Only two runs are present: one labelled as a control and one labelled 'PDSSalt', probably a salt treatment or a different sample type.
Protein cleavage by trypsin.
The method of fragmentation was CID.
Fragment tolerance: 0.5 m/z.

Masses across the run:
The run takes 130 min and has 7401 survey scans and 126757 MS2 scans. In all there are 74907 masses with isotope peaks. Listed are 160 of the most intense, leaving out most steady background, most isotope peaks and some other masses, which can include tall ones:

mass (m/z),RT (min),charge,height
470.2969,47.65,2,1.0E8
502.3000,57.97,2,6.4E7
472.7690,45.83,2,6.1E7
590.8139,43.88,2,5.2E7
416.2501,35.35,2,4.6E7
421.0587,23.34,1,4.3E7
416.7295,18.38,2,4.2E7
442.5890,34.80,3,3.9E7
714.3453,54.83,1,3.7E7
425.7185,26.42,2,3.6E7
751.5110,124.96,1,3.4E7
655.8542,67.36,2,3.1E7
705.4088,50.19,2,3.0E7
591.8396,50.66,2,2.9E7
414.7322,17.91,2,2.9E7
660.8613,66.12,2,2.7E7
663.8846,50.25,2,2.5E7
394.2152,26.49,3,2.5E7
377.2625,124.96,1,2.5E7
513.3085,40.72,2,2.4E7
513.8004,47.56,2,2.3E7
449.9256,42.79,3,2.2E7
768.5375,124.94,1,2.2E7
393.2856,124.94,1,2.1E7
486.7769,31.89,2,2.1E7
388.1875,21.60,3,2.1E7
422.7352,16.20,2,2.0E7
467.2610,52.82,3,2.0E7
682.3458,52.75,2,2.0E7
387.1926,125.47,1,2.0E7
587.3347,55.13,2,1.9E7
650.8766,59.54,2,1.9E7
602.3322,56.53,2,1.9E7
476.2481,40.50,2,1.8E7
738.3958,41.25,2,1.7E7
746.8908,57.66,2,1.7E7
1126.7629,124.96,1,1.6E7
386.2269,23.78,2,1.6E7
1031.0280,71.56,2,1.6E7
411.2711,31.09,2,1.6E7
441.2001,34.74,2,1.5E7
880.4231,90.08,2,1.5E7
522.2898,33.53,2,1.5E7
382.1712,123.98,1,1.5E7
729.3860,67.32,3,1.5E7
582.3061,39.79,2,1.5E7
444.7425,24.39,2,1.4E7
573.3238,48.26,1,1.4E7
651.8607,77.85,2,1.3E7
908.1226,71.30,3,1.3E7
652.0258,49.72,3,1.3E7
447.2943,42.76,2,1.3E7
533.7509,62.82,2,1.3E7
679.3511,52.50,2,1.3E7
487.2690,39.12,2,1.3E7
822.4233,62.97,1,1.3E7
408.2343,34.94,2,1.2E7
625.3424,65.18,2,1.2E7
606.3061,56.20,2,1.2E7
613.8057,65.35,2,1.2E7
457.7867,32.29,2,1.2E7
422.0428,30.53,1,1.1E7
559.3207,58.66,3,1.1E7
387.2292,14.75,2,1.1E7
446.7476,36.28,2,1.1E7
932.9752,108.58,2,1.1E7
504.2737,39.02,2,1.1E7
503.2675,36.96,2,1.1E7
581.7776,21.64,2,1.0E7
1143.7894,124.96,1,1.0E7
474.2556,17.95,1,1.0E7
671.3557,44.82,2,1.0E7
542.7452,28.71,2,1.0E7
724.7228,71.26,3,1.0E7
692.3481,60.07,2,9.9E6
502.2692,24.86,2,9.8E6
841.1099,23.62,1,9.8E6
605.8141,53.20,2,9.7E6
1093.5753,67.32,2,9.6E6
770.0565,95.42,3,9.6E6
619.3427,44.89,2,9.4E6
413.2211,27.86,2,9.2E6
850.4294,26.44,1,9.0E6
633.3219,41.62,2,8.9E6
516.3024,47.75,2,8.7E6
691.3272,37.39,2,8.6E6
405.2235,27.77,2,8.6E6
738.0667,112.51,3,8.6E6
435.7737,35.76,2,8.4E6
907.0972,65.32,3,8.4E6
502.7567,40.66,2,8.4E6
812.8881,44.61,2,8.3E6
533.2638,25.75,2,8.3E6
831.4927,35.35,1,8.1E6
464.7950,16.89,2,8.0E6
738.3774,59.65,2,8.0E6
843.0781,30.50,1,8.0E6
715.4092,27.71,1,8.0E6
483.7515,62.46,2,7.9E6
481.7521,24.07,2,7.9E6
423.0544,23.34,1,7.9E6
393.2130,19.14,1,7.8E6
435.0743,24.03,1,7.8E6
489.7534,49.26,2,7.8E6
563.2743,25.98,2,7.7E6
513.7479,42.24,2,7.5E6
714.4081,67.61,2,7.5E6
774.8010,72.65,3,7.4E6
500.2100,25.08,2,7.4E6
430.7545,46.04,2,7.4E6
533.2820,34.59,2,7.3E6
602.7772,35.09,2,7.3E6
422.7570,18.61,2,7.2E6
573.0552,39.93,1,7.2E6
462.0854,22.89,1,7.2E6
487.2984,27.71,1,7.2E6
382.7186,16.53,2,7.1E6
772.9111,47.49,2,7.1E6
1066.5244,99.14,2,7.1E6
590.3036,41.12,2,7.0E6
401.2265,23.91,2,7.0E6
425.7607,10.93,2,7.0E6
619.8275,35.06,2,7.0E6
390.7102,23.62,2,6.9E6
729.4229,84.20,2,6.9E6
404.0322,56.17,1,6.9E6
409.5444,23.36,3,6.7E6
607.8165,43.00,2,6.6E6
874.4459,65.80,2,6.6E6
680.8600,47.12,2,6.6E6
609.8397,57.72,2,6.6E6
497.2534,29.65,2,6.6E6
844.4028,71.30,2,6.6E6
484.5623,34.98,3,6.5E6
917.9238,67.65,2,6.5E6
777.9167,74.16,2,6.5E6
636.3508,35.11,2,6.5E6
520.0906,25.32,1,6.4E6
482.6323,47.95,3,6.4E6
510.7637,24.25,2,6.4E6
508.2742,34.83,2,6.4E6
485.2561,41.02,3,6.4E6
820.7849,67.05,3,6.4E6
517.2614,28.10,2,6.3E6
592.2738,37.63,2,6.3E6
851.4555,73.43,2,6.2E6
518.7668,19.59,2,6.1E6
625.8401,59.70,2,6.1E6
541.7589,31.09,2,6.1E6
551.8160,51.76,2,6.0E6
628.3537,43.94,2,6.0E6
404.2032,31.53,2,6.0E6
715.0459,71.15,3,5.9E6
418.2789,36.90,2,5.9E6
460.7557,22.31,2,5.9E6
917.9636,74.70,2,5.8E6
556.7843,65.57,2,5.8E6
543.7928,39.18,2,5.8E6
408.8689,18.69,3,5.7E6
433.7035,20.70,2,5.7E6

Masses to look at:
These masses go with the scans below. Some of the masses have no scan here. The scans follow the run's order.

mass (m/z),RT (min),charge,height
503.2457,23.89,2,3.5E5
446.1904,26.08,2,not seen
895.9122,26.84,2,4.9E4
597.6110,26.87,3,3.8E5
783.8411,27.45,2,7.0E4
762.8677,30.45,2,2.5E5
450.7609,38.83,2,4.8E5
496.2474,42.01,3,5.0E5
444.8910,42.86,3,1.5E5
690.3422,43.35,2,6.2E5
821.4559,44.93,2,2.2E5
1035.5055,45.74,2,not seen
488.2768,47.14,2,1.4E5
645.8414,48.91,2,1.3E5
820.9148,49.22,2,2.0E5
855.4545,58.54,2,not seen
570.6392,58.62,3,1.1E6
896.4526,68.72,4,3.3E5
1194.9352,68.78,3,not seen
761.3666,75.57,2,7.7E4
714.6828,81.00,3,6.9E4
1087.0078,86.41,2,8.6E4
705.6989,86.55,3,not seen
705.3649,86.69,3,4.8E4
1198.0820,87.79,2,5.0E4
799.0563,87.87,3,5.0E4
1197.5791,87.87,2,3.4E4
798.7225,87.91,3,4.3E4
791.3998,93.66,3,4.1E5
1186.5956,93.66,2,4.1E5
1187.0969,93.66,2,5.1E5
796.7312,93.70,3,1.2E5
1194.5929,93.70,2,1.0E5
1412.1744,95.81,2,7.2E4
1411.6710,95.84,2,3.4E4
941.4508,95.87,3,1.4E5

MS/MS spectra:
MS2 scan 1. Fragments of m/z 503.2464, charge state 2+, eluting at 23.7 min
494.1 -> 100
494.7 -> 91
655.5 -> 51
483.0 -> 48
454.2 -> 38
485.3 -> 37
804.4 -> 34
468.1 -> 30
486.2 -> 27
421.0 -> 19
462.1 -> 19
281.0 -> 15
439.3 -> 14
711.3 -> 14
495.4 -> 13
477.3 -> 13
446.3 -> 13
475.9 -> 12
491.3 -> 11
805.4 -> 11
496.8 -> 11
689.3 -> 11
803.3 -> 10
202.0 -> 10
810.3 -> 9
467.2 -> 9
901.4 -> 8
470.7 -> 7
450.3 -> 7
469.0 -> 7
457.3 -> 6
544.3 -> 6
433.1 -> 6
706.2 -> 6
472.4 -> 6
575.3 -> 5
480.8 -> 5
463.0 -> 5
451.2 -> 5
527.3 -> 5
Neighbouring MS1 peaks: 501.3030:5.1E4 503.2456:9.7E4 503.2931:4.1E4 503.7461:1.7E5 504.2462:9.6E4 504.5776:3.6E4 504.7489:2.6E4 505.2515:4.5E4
Best candidate: NSDNIDLSK (99%)
Peak identities: 202.0 -> b2, 446.3 -> y8^2, 462.1 -> y4, 463.0 -> y4 13C, 494.1 -> parent-18^2, 527.3 -> b5-17, 544.3 -> b5, 575.3 -> y5, 689.3 -> y6, 804.4 -> y7, 805.4 -> y7 13C

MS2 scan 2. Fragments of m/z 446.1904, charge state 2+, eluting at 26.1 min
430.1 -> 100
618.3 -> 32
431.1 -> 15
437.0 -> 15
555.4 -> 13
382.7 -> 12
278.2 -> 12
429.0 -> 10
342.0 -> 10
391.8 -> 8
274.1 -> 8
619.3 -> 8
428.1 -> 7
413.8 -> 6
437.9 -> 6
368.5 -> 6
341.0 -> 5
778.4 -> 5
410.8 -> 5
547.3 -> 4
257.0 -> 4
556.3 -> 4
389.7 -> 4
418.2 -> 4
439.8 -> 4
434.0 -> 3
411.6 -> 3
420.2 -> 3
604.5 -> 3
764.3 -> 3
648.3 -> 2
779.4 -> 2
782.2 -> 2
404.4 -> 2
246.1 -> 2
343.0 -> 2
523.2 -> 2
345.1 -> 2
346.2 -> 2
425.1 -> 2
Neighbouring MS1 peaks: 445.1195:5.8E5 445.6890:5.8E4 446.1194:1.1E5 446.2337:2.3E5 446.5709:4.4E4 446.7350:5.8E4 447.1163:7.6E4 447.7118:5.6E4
Best candidate: no reliable match

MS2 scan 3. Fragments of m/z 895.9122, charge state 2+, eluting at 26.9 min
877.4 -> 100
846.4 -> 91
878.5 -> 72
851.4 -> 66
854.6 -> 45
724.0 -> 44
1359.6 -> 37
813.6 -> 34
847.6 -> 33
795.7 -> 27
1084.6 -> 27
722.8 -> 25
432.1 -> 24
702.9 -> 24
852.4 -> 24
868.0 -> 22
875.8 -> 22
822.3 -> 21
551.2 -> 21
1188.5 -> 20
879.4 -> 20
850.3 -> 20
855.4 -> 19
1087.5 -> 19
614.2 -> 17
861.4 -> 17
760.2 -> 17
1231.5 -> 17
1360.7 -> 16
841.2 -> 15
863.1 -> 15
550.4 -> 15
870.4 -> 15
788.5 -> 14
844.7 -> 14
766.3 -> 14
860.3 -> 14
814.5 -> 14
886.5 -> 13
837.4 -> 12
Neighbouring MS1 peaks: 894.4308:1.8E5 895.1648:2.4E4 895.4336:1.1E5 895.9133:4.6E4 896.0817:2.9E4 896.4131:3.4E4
Best candidate: VTADTDTHQDFQPTSK (99%)
Peak identities: 432.1 -> y4, 702.9 -> y12^2, 760.2 -> y13^2, 795.7 -> y14^2, 822.3 -> y7, 837.4 -> y15-18^2, 841.2 -> b8, 846.4 -> y15^2, 1087.5 -> y9, 1188.5 -> y10, 1231.5 -> b11, 1359.6 -> b12, 1360.7 -> b12 13C

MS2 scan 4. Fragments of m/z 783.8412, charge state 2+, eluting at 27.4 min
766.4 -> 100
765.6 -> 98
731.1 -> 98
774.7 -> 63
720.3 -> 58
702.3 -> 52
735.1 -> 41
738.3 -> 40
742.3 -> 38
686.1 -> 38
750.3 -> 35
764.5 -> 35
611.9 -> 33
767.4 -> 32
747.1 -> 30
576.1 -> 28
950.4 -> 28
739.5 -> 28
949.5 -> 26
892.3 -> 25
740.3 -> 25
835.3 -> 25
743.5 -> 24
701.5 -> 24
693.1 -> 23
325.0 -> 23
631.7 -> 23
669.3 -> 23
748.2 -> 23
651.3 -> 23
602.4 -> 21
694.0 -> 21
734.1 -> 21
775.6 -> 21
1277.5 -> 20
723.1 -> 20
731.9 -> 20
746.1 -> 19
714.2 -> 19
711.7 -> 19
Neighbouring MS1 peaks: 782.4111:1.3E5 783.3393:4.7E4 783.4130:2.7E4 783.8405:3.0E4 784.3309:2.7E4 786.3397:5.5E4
Best candidate: YPGGNQGGPGYGGDNR isolated at M+1 (85%)
Peak identities: 714.2 -> b8-17, 738.3 -> y7, 774.7 -> parent-18^2, 835.3 -> y8, 892.3 -> y9, 949.5 -> y10, 1277.5 -> b14

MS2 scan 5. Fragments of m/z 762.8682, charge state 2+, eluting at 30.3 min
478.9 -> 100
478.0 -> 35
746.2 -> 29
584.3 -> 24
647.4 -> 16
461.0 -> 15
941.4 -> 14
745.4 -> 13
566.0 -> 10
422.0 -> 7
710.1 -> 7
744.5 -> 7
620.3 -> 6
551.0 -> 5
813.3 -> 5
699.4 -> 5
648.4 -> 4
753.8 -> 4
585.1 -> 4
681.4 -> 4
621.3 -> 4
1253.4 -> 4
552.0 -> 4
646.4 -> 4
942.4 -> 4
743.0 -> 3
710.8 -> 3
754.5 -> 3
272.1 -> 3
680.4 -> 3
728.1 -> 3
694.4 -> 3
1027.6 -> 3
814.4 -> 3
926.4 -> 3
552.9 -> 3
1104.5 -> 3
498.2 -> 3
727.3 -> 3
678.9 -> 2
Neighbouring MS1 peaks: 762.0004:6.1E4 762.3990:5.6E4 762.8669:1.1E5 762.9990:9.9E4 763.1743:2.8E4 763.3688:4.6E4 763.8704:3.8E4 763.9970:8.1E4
Best candidate: PAAEETINDPTNPR (99%)
Peak identities: 272.1 -> y2, 498.2 -> b5, 584.3 -> y5, 585.1 -> y5 13C, 678.9 -> y12^2, 681.4 -> y6-18, 694.4 -> b7-18, 699.4 -> y6, 753.8 -> parent-18^2, 813.3 -> y7, 814.4 -> y7 13C, 926.4 -> y8, 941.4 -> b9, 942.4 -> b9 13C, 1027.6 -> y9, 1253.4 -> b12

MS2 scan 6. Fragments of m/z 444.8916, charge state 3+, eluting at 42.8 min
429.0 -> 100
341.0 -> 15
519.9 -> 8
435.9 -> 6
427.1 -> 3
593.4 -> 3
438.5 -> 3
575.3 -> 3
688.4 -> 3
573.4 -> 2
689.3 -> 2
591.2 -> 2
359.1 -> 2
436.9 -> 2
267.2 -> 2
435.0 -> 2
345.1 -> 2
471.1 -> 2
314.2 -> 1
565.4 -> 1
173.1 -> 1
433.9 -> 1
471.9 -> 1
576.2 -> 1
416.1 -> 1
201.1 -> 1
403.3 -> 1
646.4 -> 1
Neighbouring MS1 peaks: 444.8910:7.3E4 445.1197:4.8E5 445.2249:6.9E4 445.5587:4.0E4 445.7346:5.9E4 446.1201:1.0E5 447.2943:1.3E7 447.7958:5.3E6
Best candidate: FFGHVEISPDGK (90%)
Peak identities: 341.0 -> y10-18^3, 519.9 -> y10^2, 593.4 -> y11^2

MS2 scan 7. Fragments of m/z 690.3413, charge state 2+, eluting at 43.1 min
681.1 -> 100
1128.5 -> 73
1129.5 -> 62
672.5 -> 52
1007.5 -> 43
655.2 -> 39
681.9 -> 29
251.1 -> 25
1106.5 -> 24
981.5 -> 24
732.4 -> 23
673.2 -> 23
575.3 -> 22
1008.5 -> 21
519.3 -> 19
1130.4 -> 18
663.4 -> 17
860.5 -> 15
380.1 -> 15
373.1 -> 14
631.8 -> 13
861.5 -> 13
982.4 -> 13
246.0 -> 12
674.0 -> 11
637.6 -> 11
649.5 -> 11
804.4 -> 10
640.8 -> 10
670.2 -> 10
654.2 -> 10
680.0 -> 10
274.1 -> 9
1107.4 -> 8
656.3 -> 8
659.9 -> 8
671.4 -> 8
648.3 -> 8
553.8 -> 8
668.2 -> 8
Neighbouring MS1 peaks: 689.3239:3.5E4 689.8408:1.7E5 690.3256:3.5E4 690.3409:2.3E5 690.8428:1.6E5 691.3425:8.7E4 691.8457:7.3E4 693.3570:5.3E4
Best candidate: C(+57.02)IVFQNVDQTR (99%)
Peak identities: 246.0 -> a2, 274.1 -> b2, 373.1 -> b3, 519.3 -> y4, 553.8 -> y9^2, 648.3 -> b5, 681.1 -> parent-18^2, 732.4 -> y6, 860.5 -> y7, 1007.5 -> y8, 1008.5 -> y8 13C, 1106.5 -> y9, 1107.4 -> y9 13C

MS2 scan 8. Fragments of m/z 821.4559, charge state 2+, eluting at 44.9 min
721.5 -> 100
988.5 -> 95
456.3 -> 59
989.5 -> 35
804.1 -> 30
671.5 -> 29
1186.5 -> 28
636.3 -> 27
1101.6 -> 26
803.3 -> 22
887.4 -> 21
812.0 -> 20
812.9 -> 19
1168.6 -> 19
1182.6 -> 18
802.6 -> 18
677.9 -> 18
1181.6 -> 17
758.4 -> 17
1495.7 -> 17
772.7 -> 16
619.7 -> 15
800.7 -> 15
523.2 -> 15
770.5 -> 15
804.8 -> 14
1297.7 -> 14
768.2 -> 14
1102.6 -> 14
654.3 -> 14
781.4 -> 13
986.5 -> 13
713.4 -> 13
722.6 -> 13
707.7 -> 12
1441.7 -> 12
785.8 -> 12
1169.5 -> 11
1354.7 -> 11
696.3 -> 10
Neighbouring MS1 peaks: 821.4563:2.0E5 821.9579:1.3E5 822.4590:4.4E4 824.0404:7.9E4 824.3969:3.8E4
Best candidate: TVSGPVITESSQPIVK (99%)
Peak identities: 456.3 -> y4, 523.2 -> b6-18, 636.3 -> b7-18, 654.3 -> b7, 671.5 -> y6, 677.9 -> y13^2, 721.5 -> y14^2, 758.4 -> y7, 887.4 -> y8, 988.5 -> y9, 989.5 -> y9 13C, 1101.6 -> y10, 1102.6 -> y10 13C, 1168.6 -> b12-18, 1169.5 -> b12-18 13C, 1186.5 -> b12, 1297.7 -> y12, 1354.7 -> y13, 1441.7 -> y14, 1495.7 -> b15

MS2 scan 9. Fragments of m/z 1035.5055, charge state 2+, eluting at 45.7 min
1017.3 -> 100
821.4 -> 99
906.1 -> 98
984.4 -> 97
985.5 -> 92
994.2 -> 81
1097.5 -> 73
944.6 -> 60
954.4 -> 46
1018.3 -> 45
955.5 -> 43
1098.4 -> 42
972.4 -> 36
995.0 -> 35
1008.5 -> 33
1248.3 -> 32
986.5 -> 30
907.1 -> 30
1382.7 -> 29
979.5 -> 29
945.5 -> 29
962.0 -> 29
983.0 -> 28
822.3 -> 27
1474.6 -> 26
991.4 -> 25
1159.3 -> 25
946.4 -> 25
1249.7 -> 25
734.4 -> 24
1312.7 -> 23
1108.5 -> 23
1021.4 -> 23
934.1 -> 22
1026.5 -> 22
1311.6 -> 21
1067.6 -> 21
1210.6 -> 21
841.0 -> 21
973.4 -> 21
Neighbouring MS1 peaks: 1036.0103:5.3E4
Best candidate: VTQDDQATLLYSSGTTGPSK isolated at M+1 (90%)
Peak identities: 734.4 -> y8, 821.4 -> y9, 822.3 -> y9 13C, 954.4 -> b9-18, 972.4 -> b9, 973.4 -> b9 13C, 984.4 -> y10, 1097.5 -> y11, 1098.4 -> y11 13C, 1210.6 -> y12, 1311.6 -> y13, 1382.7 -> y14

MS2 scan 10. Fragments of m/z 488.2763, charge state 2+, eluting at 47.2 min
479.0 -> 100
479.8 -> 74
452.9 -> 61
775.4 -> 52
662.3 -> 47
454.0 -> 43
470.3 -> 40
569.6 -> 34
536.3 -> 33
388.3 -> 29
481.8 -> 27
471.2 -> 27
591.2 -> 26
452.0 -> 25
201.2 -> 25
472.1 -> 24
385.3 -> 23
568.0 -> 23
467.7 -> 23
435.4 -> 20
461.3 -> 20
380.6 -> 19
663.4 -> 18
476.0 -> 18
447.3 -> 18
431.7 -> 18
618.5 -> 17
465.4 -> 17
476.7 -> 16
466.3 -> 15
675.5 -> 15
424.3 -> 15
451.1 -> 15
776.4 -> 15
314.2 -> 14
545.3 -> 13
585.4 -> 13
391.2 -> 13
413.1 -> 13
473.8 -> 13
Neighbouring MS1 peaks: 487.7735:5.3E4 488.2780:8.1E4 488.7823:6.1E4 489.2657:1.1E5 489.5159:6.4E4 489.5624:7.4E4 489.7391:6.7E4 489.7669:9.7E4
Best candidate: SLIASLESR (99%)
Peak identities: 201.2 -> b2, 314.2 -> b3, 385.3 -> b4, 388.3 -> y7^2, 391.2 -> y3, 479.0 -> parent-18^2, 585.4 -> b6, 591.2 -> y5, 662.3 -> y6, 663.4 -> y6 13C, 775.4 -> y7, 776.4 -> y7 13C

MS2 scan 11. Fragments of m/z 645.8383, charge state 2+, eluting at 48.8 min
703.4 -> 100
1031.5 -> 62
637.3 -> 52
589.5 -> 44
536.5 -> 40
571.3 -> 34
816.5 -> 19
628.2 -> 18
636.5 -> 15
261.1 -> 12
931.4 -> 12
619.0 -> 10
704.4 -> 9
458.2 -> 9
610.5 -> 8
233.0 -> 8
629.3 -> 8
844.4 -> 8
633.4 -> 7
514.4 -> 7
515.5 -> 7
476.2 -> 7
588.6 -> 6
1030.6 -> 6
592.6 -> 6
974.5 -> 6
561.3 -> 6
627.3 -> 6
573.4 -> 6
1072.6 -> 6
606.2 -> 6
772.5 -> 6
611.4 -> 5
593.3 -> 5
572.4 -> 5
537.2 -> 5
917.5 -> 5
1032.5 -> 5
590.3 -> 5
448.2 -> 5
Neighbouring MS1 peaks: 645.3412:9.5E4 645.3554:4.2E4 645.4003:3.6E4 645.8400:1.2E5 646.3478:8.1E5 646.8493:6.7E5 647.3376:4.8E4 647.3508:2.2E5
Best candidate: FLVSGSADPELR (99%)
Peak identities: 233.0 -> a2, 261.1 -> b2, 476.2 -> a5, 514.4 -> y4, 573.4 -> b6-18, 629.3 -> y5, 844.4 -> y8, 931.4 -> y9, 1030.6 -> y10

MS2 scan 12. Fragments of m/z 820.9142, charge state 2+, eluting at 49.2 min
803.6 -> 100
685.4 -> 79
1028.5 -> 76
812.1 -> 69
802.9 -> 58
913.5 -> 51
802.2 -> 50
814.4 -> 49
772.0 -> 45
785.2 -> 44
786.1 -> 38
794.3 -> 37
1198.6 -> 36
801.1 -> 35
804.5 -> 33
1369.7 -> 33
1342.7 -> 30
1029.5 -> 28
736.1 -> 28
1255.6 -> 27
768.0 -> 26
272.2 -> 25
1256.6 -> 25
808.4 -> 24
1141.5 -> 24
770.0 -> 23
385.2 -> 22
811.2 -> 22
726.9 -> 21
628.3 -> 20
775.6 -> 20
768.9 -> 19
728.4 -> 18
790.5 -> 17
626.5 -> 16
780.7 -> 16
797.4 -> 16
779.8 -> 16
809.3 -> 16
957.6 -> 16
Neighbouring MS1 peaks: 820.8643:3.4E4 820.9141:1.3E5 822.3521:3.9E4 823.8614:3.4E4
Best candidate: LGQSGGLDVEGNELPR (99%)
Peak identities: 272.2 -> y2, 385.2 -> y3, 628.3 -> y5, 685.4 -> y6, 726.9 -> y14-18^2, 728.4 -> b8, 736.1 -> y14^2, 797.4 -> y7-17, 812.1 -> parent-18^2, 814.4 -> y7, 913.5 -> y8, 1028.5 -> y9, 1029.5 -> y9 13C, 1141.5 -> y10, 1198.6 -> y11, 1255.6 -> y12, 1342.7 -> y13, 1369.7 -> b14

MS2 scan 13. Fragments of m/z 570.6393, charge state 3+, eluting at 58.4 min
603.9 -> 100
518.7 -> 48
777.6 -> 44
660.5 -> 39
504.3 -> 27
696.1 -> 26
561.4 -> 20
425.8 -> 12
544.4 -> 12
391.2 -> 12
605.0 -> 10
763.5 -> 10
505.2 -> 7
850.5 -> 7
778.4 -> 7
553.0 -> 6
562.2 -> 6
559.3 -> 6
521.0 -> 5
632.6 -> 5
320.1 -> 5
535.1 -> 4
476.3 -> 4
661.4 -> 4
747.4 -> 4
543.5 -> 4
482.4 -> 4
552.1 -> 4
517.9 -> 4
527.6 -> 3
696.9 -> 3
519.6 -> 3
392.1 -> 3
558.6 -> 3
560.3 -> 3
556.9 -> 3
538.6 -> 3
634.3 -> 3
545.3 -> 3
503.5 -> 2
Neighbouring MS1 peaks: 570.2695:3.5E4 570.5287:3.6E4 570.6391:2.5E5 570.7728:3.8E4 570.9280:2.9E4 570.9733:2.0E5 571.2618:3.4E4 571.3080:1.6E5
Best candidate: GVYAIGDAIPGPMLAHK (99%)
Peak identities: 320.1 -> b3, 391.2 -> b4, 392.1 -> b4 13C, 425.8 -> y8^2, 482.4 -> y9^2, 504.3 -> b5, 505.2 -> b5 13C, 517.9 -> y10^2, 518.7 -> y15^3, 561.4 -> b6, 603.9 -> y12^2, 660.5 -> y13^2, 696.1 -> y14^2, 747.4 -> b8, 777.6 -> y15^2, 850.5 -> y8

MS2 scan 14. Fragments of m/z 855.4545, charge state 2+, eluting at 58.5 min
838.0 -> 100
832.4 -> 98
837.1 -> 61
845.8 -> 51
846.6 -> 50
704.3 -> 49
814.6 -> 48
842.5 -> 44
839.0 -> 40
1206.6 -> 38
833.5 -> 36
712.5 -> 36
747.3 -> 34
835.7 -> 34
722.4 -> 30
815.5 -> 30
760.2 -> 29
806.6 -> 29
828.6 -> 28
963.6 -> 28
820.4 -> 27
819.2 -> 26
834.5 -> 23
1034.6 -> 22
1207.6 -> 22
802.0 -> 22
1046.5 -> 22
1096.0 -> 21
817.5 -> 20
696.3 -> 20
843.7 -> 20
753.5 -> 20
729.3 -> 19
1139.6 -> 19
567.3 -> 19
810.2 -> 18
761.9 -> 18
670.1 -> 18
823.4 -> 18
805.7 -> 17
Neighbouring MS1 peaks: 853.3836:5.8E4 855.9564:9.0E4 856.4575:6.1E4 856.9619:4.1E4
Best candidate: GVYAIGDAIPGPMLAHK (90%)
Peak identities: 696.3 -> y6, 729.3 -> b8-18, 747.3 -> b8, 753.5 -> y7, 842.5 -> b9-18, 843.7 -> b9-18 13C, 963.6 -> y9, 1034.6 -> y10, 1206.6 -> y12, 1207.6 -> y12 13C

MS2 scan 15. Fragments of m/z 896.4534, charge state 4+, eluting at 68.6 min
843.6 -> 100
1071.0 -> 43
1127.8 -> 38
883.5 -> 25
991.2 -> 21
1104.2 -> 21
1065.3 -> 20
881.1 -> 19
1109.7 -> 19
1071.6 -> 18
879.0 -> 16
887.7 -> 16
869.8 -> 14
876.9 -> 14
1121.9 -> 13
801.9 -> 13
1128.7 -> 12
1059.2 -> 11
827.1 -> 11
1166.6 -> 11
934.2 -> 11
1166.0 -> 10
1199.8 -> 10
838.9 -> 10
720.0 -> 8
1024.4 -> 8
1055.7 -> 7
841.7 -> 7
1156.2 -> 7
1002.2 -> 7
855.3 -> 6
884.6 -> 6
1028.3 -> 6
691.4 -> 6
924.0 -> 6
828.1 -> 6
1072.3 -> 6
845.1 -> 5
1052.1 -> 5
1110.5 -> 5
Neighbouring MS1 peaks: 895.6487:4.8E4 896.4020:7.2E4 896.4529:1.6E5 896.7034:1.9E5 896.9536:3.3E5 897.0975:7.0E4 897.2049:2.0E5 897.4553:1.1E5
Best candidate: TTAVGAEIAHSFSSNENTITIGTQHELDPLTTVK (90%)
Peak identities: 691.4 -> y12^2, 720.0 -> y13^2, 801.9 -> b16^2, 827.1 -> y15^2, 883.5 -> y16^2, 934.2 -> y17^2, 991.2 -> y18^2, 1055.7 -> y19^2, 1071.0 -> y30^3, 1127.8 -> y32^3, 1156.2 -> y21^2, 1199.8 -> y22^2

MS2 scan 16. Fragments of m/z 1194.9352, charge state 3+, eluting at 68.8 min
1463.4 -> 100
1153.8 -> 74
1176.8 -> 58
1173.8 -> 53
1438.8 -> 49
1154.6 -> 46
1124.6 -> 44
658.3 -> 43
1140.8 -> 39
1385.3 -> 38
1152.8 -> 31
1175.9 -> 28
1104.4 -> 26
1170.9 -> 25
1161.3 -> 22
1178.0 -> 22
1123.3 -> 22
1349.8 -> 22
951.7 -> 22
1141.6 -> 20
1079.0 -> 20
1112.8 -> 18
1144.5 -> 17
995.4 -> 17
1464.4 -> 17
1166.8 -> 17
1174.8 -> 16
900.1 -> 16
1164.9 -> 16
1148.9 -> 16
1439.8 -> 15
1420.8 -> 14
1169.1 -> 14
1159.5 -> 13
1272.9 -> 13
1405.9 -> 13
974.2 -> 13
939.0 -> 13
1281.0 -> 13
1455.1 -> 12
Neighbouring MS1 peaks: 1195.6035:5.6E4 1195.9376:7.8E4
Best candidate: TTAVGAEIAHSFSSNENTITIGTQHELDPLTTVK (90%)
Peak identities: 658.3 -> y6, 900.1 -> b26^3, 951.7 -> b10, 1112.8 -> y20^2, 1152.8 -> y10, 1281.0 -> y11, 1385.3 -> y25^2, 1405.9 -> b27^2, 1420.8 -> y26^2 or y13-18, 1438.8 -> y13, 1439.8 -> y13 13C, 1463.4 -> b28^2

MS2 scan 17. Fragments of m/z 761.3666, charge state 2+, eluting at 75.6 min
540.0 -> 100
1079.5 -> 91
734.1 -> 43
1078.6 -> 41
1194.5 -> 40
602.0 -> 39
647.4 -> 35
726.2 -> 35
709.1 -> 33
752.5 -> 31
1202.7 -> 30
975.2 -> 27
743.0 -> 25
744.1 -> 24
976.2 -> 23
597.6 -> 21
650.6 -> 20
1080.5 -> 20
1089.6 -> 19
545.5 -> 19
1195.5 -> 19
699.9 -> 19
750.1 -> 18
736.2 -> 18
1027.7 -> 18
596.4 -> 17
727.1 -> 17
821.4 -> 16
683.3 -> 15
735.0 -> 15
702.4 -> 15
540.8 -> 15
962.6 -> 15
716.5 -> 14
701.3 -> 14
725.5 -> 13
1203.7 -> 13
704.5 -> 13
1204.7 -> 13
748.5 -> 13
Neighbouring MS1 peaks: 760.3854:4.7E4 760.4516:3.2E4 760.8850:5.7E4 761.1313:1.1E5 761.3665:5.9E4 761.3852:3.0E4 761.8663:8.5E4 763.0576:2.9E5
Best candidate: DIVDPFTDEMLAR (90%)
Peak identities: 540.0 -> b5 or y9^2, 597.6 -> y10^2, 647.4 -> y11^2, 734.1 -> y6, 735.0 -> y6 13C, 752.5 -> parent-18^2, 1079.5 -> y9, 1080.5 -> y9 13C, 1194.5 -> y10, 1195.5 -> y10 13C

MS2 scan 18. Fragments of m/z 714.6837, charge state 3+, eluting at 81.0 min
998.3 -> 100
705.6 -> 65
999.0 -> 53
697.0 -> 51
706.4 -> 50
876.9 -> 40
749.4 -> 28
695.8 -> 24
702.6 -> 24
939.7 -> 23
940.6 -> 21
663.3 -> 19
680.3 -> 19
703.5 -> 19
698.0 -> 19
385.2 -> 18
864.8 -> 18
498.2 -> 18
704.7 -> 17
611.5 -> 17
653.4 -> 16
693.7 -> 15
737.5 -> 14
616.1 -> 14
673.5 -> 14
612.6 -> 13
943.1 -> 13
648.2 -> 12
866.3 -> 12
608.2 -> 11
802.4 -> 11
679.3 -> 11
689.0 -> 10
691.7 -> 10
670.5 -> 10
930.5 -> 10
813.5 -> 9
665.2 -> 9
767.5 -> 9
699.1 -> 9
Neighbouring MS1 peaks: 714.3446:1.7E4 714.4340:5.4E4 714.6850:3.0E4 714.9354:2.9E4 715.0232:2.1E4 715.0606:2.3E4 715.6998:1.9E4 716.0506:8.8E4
Best candidate: VYGLN(+0.98)EIQAGEMVEFASGVK (35%); else VYGLNEIQ(+0.98)AGEMVEFASGVK (15%)
Too few site-determining ions to place the modification firmly.
Peak identities (best match): 608.2 -> y6, 737.5 -> y7, 876.9 -> b16^2, 998.3 -> b19^2

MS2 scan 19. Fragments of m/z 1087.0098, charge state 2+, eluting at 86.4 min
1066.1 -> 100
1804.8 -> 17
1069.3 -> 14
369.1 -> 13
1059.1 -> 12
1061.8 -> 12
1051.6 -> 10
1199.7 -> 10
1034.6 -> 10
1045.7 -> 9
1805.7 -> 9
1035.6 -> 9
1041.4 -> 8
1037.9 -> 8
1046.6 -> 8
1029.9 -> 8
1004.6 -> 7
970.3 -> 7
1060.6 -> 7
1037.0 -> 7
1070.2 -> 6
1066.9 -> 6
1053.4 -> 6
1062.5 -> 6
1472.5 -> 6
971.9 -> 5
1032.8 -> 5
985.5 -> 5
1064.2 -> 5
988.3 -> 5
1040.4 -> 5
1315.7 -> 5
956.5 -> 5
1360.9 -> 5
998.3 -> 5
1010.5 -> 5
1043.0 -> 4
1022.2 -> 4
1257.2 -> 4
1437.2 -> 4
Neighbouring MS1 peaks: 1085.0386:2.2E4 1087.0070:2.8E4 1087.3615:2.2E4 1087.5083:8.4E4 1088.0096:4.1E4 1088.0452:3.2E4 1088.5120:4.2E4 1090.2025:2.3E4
Best candidate: WGELEEDDGGDLDFLLPPR (60%)
Peak identities: 369.1 -> y3, 1199.7 -> y11, 1804.8 -> b16, 1805.7 -> b16 13C

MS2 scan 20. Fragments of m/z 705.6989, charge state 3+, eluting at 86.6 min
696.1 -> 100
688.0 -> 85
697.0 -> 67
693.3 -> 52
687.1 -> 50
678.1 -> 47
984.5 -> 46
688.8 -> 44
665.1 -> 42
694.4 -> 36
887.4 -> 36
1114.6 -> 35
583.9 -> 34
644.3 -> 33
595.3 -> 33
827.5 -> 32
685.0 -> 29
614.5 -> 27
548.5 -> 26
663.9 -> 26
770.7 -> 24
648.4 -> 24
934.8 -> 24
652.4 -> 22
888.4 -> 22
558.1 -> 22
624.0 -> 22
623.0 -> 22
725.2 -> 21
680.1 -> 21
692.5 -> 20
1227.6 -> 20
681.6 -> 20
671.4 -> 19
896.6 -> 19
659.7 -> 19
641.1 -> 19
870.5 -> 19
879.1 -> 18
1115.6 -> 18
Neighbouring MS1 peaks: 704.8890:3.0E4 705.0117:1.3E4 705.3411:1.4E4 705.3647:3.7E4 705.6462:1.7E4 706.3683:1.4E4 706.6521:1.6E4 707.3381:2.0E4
Best candidate: VGEVGALAAGAFALYEGYEVK isolated at M+1 (90%)
Peak identities: 558.1 -> b13^2, 595.3 -> y5, 614.5 -> b14^2, 687.1 -> b15-18^2, 696.1 -> b15^2, 870.5 -> b18^2, 887.4 -> y7, 888.4 -> y7 13C, 896.6 -> b11, 934.8 -> b19^2, 984.5 -> b20^2, 1114.6 -> b13, 1115.6 -> b13 13C, 1227.6 -> b14

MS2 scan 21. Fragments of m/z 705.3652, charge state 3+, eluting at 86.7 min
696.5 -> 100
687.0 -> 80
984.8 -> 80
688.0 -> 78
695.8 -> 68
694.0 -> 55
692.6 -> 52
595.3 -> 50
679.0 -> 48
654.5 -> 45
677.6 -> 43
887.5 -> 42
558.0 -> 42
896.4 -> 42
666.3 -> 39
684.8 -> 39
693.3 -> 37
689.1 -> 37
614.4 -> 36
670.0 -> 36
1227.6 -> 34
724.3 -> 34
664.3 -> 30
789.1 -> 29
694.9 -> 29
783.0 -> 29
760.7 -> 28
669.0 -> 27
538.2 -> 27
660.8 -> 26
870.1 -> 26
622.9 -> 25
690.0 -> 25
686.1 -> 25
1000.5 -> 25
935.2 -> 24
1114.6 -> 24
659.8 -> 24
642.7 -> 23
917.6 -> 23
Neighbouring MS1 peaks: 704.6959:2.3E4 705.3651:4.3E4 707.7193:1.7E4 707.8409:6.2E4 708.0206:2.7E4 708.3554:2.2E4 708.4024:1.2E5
Best candidate: VGEVGALAAGAFALYEGYEVK (90%)
Peak identities: 538.2 -> y4, 558.0 -> b13^2, 595.3 -> y5, 614.4 -> b14^2, 687.0 -> b15-18^2, 695.8 -> b15^2, 724.3 -> y6, 760.7 -> b16^2, 789.1 -> b17^2, 887.5 -> y7, 896.4 -> b11, 935.2 -> b19^2, 984.8 -> b20^2, 1000.5 -> y8, 1114.6 -> b13, 1227.6 -> b14

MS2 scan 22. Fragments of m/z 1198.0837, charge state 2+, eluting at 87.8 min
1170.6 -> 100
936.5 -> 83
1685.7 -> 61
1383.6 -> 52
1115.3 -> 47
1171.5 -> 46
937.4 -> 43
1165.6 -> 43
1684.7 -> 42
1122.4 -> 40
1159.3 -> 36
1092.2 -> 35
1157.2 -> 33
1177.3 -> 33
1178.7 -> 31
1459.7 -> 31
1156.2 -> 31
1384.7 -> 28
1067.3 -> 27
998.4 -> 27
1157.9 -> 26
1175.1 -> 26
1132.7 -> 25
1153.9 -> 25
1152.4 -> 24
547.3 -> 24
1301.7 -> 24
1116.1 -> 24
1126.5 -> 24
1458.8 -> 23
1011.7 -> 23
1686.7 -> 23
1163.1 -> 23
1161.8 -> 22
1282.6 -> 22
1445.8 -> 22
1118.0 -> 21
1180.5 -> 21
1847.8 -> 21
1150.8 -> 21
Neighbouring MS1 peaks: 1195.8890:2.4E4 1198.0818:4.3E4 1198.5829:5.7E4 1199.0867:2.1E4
Best candidate: IVGVDLISDVTC(+57.02)DAPYEWVDK isolated at M+1 (90%)
Peak identities: 547.3 -> y4, 936.5 -> y7, 937.4 -> y7 13C, 1011.7 -> b10, 1122.4 -> y9, 1282.6 -> y10, 1383.6 -> y11, 1384.7 -> y11 13C, 1458.8 -> b14, 1684.7 -> y14, 1847.8 -> b17

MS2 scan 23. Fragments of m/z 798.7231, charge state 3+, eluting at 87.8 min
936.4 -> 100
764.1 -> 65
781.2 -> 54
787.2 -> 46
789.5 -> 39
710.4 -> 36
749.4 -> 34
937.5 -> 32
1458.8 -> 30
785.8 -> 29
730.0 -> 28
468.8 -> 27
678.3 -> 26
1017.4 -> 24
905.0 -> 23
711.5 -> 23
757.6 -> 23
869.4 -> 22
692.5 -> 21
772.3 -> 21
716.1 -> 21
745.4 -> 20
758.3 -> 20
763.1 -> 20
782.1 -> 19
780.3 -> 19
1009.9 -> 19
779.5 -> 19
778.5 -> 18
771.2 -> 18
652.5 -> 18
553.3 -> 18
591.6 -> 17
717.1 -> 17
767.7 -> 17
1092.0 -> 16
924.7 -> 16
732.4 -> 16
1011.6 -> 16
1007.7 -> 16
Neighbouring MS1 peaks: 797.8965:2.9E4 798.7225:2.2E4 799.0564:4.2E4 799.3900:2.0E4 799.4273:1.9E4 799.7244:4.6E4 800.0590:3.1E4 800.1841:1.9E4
Best candidate: IVGVDLISDVTC(+57.02)DAPYEWVDK (60%)
Peak identities: 468.8 -> y7^2, 692.5 -> y11^2 or b7-18, 710.4 -> b7, 730.0 -> b14^2, 778.5 -> b15^2, 779.5 -> b8-18, 924.7 -> b17^2, 936.4 -> y7, 937.5 -> y7 13C, 1007.7 -> y8, 1011.6 -> b10, 1017.4 -> b18^2, 1458.8 -> b14

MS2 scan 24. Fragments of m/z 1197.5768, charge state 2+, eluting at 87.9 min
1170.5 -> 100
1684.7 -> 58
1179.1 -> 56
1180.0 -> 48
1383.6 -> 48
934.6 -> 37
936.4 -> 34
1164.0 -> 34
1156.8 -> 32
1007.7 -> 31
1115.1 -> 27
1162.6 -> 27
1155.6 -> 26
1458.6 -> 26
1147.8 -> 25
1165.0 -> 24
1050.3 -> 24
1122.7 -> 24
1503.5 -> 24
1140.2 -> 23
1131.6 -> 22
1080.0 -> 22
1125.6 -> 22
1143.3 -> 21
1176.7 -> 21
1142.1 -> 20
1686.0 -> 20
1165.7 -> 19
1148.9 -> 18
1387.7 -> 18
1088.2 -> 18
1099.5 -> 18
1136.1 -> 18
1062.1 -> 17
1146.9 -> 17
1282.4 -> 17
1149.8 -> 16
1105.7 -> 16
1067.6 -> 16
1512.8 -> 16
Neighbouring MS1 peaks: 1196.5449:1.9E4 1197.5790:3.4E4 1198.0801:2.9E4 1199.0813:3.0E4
Best candidate: IVGVDLISDVTC(+57.02)DAPYEWVDK (90%)
Peak identities: 936.4 -> y7, 1007.7 -> y8, 1122.7 -> y9, 1282.4 -> y10, 1383.6 -> y11, 1387.7 -> b13, 1458.6 -> b14, 1684.7 -> y14

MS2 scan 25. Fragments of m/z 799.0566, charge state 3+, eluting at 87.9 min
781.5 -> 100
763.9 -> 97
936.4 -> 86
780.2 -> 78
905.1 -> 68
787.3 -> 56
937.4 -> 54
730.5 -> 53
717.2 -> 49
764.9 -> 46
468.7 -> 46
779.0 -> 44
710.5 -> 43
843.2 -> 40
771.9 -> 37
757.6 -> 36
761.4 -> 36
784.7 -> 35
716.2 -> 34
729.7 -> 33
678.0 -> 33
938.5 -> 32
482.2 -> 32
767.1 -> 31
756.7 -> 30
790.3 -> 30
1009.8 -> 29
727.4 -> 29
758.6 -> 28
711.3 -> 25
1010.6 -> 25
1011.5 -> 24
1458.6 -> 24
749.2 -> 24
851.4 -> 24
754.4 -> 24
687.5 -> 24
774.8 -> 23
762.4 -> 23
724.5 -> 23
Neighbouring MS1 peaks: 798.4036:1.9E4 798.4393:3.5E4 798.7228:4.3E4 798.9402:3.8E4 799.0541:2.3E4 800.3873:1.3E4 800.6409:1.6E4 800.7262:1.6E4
Best candidate: IVGVDLISDVTC(+57.02)DAPYEWVDK isolated at M+1 (60%)
Peak identities: 468.7 -> y7^2, 710.5 -> b7, 711.3 -> b7 13C, 729.7 -> b14^2, 790.3 -> y13-18^2, 843.2 -> y14^2, 936.4 -> y7, 937.4 -> y7 13C, 1458.6 -> b14

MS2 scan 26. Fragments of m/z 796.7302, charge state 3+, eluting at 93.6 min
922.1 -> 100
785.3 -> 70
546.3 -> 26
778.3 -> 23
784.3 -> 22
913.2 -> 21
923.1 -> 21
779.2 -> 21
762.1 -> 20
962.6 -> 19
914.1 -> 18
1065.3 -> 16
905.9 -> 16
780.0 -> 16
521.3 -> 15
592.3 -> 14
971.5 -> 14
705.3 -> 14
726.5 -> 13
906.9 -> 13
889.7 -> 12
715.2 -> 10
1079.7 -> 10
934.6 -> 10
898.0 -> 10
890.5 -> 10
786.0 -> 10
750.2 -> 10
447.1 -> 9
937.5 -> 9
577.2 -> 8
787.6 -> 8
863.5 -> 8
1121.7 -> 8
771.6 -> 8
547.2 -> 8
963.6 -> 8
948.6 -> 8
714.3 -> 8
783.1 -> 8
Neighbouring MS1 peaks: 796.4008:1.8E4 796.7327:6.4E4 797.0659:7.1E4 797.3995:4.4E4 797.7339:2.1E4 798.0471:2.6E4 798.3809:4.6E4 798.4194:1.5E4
Best candidate: FEAVVPFM(+15.99)GESVTDGTLANFLK (90%)
Peak identities: 447.1 -> b4, 521.3 -> y4, 546.3 -> b5, 547.2 -> b5 13C, 592.3 -> y5, 705.3 -> y6, 726.5 -> y14^2, 783.1 -> b15-18^2, 863.5 -> y8, 922.1 -> y17^2, 934.6 -> b18^2, 937.5 -> b8, 962.6 -> y18-18^2, 971.5 -> y18^2, 1065.3 -> b20^2, 1079.7 -> y10, 1121.7 -> b21^2

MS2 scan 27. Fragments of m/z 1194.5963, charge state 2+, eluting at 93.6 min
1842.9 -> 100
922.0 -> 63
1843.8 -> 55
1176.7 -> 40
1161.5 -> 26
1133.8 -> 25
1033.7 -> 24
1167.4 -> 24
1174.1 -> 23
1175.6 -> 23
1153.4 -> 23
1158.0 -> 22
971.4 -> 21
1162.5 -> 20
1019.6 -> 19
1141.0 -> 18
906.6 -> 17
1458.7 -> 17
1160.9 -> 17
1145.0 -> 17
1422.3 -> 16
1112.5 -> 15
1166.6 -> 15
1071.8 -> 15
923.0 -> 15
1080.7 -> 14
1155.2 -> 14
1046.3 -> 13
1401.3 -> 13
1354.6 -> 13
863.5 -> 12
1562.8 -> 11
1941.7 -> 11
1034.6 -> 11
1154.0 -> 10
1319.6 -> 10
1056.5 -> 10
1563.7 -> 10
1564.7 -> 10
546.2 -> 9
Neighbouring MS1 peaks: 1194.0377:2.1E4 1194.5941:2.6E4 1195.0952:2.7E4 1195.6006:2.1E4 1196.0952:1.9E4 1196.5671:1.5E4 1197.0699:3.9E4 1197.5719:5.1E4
Same neutral mass as scan 26, at another charge and at about the same time. Shared peaks include that scan's b5, y8, y17^2 and y18^2.
Best candidate: FEAVVPFM(+15.99)GESVTDGTLANFLK (60%)
Peak identities: 546.2 -> b5, 863.5 -> y8, 922.0 -> y17^2, 971.4 -> y18^2, 1056.5 -> y20^2, 1842.9 -> y17, 1843.8 -> y17 13C

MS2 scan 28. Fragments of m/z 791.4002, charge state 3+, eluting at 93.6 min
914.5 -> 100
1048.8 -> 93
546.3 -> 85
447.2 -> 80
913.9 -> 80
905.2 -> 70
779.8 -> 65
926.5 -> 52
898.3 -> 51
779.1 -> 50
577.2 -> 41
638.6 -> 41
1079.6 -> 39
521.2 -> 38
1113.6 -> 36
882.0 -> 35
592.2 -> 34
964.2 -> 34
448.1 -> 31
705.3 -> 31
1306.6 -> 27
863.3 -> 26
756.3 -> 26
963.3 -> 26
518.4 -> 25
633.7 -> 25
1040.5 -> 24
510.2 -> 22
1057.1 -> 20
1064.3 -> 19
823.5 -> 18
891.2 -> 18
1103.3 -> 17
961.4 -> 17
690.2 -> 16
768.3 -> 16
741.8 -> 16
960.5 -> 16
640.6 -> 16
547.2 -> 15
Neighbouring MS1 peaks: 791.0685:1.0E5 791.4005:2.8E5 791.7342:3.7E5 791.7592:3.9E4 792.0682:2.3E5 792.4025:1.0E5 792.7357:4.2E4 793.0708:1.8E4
Relative to scan 26, this peptide measures about 15.99 Da lighter. Recurring here: that scan's b4, b5, y4, y5, y6, y8 and y10. Moved by the same mass, divided by the ion's charge: scan 26's b18^2 to 926.5, b20^2 to 1057.1, b21^2 to 1113.6, y17^2 to 913.9, y18^2 to 963.3.
Best candidate: FEAVVPFMGESVTDGTLANFLK (90%)
Peak identities: 447.2 -> b4, 448.1 -> b4 13C, 521.2 -> y4, 546.3 -> b5, 547.2 -> b5 13C, 592.2 -> y5, 633.7 -> y12^2, 705.3 -> y6, 863.3 -> y8, 882.0 -> b17-18^2, 891.2 -> b17^2, 913.9 -> y17^2, 926.5 -> b18^2, 960.5 -> y9-18 or b9-18, 961.4 -> y9-17, 963.3 -> y18^2, 1048.8 -> y20^2, 1057.1 -> b20^2, 1079.6 -> y10, 1113.6 -> b21^2

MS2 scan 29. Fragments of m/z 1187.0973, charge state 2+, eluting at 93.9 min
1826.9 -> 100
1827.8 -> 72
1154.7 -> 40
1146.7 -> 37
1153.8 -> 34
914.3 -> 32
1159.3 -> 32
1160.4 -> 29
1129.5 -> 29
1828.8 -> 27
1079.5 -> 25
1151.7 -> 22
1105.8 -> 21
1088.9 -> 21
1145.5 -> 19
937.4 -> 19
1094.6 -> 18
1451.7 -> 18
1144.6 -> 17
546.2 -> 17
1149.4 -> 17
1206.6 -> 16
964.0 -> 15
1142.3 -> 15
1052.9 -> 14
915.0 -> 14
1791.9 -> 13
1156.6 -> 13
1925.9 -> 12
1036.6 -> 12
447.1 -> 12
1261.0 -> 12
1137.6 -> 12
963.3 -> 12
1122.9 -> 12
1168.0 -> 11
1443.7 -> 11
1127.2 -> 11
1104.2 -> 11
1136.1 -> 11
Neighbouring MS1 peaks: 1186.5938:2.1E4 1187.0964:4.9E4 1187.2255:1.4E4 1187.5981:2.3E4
Best candidate: FEAVVPFMGESVTDGTLANFLK isolated at M+1 (60%)
Peak identities: 447.1 -> b4, 546.2 -> b5, 914.3 -> y17^2, 1079.5 -> y10, 1104.2 -> y21-18^2, 1451.7 -> y14, 1826.9 -> y17, 1827.8 -> y17 13C, 1925.9 -> y18

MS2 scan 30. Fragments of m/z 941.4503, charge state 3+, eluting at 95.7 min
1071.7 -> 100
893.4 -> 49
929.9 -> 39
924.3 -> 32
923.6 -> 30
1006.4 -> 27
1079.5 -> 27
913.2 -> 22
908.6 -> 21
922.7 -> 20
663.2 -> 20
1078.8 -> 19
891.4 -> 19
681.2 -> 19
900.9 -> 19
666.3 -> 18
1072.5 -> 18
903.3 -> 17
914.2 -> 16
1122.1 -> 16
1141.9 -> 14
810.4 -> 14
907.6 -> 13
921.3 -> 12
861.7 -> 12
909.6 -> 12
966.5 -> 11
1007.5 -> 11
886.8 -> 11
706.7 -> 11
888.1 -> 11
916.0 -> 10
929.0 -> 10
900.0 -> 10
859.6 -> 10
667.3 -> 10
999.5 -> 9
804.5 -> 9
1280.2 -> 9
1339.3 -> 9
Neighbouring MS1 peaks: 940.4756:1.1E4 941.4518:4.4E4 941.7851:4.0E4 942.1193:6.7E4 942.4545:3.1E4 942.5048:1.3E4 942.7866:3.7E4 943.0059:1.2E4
Best candidate: TYVDTTPGEFDSFQDIINLYEGGIK (90%)
Peak identities: 663.2 -> b6-18, 666.3 -> y6, 667.3 -> y6 13C, 681.2 -> b6, 893.4 -> y8, 900.0 -> b16-18^2, 929.9 -> y16^2, 1006.4 -> y9, 1007.5 -> y9 13C, 1071.7 -> y19^2, 1078.8 -> b19^2, 1122.1 -> y20^2

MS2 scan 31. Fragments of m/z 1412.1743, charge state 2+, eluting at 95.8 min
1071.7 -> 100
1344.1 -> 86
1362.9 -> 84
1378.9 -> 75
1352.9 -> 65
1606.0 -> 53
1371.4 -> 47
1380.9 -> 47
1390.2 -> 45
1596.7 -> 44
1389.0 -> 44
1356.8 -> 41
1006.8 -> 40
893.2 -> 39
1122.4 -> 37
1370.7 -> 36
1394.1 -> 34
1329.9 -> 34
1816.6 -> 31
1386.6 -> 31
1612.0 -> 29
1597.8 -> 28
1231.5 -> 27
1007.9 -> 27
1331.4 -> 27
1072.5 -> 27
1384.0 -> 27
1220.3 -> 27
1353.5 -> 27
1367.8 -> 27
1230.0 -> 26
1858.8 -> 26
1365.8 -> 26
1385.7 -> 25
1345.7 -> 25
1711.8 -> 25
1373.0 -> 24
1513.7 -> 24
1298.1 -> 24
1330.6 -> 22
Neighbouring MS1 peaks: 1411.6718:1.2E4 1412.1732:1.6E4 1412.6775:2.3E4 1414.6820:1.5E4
Best candidate: TYVDTTPGEFDSFQDIINLYEGGIK isolated at M+1 (90%)
Peak identities: 893.2 -> y8, 1006.8 -> y9, 1007.9 -> y9 13C, 1071.7 -> y19^2, 1122.4 -> y20^2, 1230.0 -> y22^2, 1345.7 -> y12-17, 1362.9 -> y12, 1596.7 -> y14, 1597.8 -> y14 13C, 1711.8 -> y15, 1816.6 -> b16, 1858.8 -> y16

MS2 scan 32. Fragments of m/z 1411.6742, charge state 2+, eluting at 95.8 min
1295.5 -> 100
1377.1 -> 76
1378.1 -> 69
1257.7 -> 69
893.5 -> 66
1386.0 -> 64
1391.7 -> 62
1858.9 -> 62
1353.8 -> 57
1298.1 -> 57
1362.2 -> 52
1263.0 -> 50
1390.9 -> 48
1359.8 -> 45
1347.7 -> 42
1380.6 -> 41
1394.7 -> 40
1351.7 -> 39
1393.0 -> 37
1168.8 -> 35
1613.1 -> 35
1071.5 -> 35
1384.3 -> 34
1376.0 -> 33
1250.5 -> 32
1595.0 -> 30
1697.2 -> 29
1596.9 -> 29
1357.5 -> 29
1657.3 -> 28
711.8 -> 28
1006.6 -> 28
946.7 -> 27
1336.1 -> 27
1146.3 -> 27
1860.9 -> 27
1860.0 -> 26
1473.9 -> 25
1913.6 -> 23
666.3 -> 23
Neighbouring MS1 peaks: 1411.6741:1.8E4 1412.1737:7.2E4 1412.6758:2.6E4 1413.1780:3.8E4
The same neutral mass as scan 30, at another charge and at about the same time. Recurring here: scan 30's y6, y8, y9 and y19^2.
Best candidate: TYVDTTPGEFDSFQDIINLYEGGIK (90%)
Peak identities: 666.3 -> y6, 893.5 -> y8, 1006.6 -> y9, 1071.5 -> y19^2, 1295.5 -> b12-18, 1596.9 -> y14, 1858.9 -> y16, 1860.0 -> y16 13C

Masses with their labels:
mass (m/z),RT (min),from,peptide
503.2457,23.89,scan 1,NSDNIDLSK
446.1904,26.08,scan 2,unassigned
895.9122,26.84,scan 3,VTADTDTHQDFQPTSK
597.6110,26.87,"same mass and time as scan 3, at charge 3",VTADTDTHQDFQPTSK
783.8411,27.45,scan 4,YPGGNQGGPGYGGDNR isolated at M+1
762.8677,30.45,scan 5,PAAEETINDPTNPR
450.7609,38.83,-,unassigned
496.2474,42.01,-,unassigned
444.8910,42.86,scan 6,FFGHVEISPDGK
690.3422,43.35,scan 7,C(+57.02)IVFQNVDQTR
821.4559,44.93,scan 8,TVSGPVITESSQPIVK
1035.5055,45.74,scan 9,VTQDDQATLLYSSGTTGPSK isolated at M+1
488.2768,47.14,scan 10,SLIASLESR
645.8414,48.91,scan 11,FLVSGSADPELR
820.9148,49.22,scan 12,LGQSGGLDVEGNELPR
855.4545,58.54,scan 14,GVYAIGDAIPGPMLAHK
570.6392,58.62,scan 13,GVYAIGDAIPGPMLAHK
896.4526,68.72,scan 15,TTAVGAEIAHSFSSNENTITIGTQHELDPLTTVK
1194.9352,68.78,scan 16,TTAVGAEIAHSFSSNENTITIGTQHELDPLTTVK
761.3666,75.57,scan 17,DIVDPFTDEMLAR
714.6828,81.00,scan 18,VYGLN(+0.98)EIQAGEMVEFASGVK (only a guess)
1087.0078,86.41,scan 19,WGELEEDDGGDLDFLLPPR (uncertain)
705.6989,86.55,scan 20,VGEVGALAAGAFALYEGYEVK isolated at M+1
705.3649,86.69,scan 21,VGEVGALAAGAFALYEGYEVK
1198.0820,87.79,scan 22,IVGVDLISDVTC(+57.02)DAPYEWVDK isolated at M+1
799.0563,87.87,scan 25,IVGVDLISDVTC(+57.02)DAPYEWVDK isolated at M+1 (uncertain)
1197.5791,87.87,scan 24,IVGVDLISDVTC(+57.02)DAPYEWVDK
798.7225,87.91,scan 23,IVGVDLISDVTC(+57.02)DAPYEWVDK (uncertain)
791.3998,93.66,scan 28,FEAVVPFMGESVTDGTLANFLK
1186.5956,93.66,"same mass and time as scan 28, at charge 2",FEAVVPFMGESVTDGTLANFLK
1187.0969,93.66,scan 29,FEAVVPFMGESVTDGTLANFLK isolated at M+1 (uncertain)
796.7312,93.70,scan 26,FEAVVPFM(+15.99)GESVTDGTLANFLK
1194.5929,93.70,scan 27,FEAVVPFM(+15.99)GESVTDGTLANFLK (uncertain)
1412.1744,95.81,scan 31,TYVDTTPGEFDSFQDIINLYEGGIK isolated at M+1
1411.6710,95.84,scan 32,TYVDTTPGEFDSFQDIINLYEGGIK
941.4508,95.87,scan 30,TYVDTTPGEFDSFQDIINLYEGGIK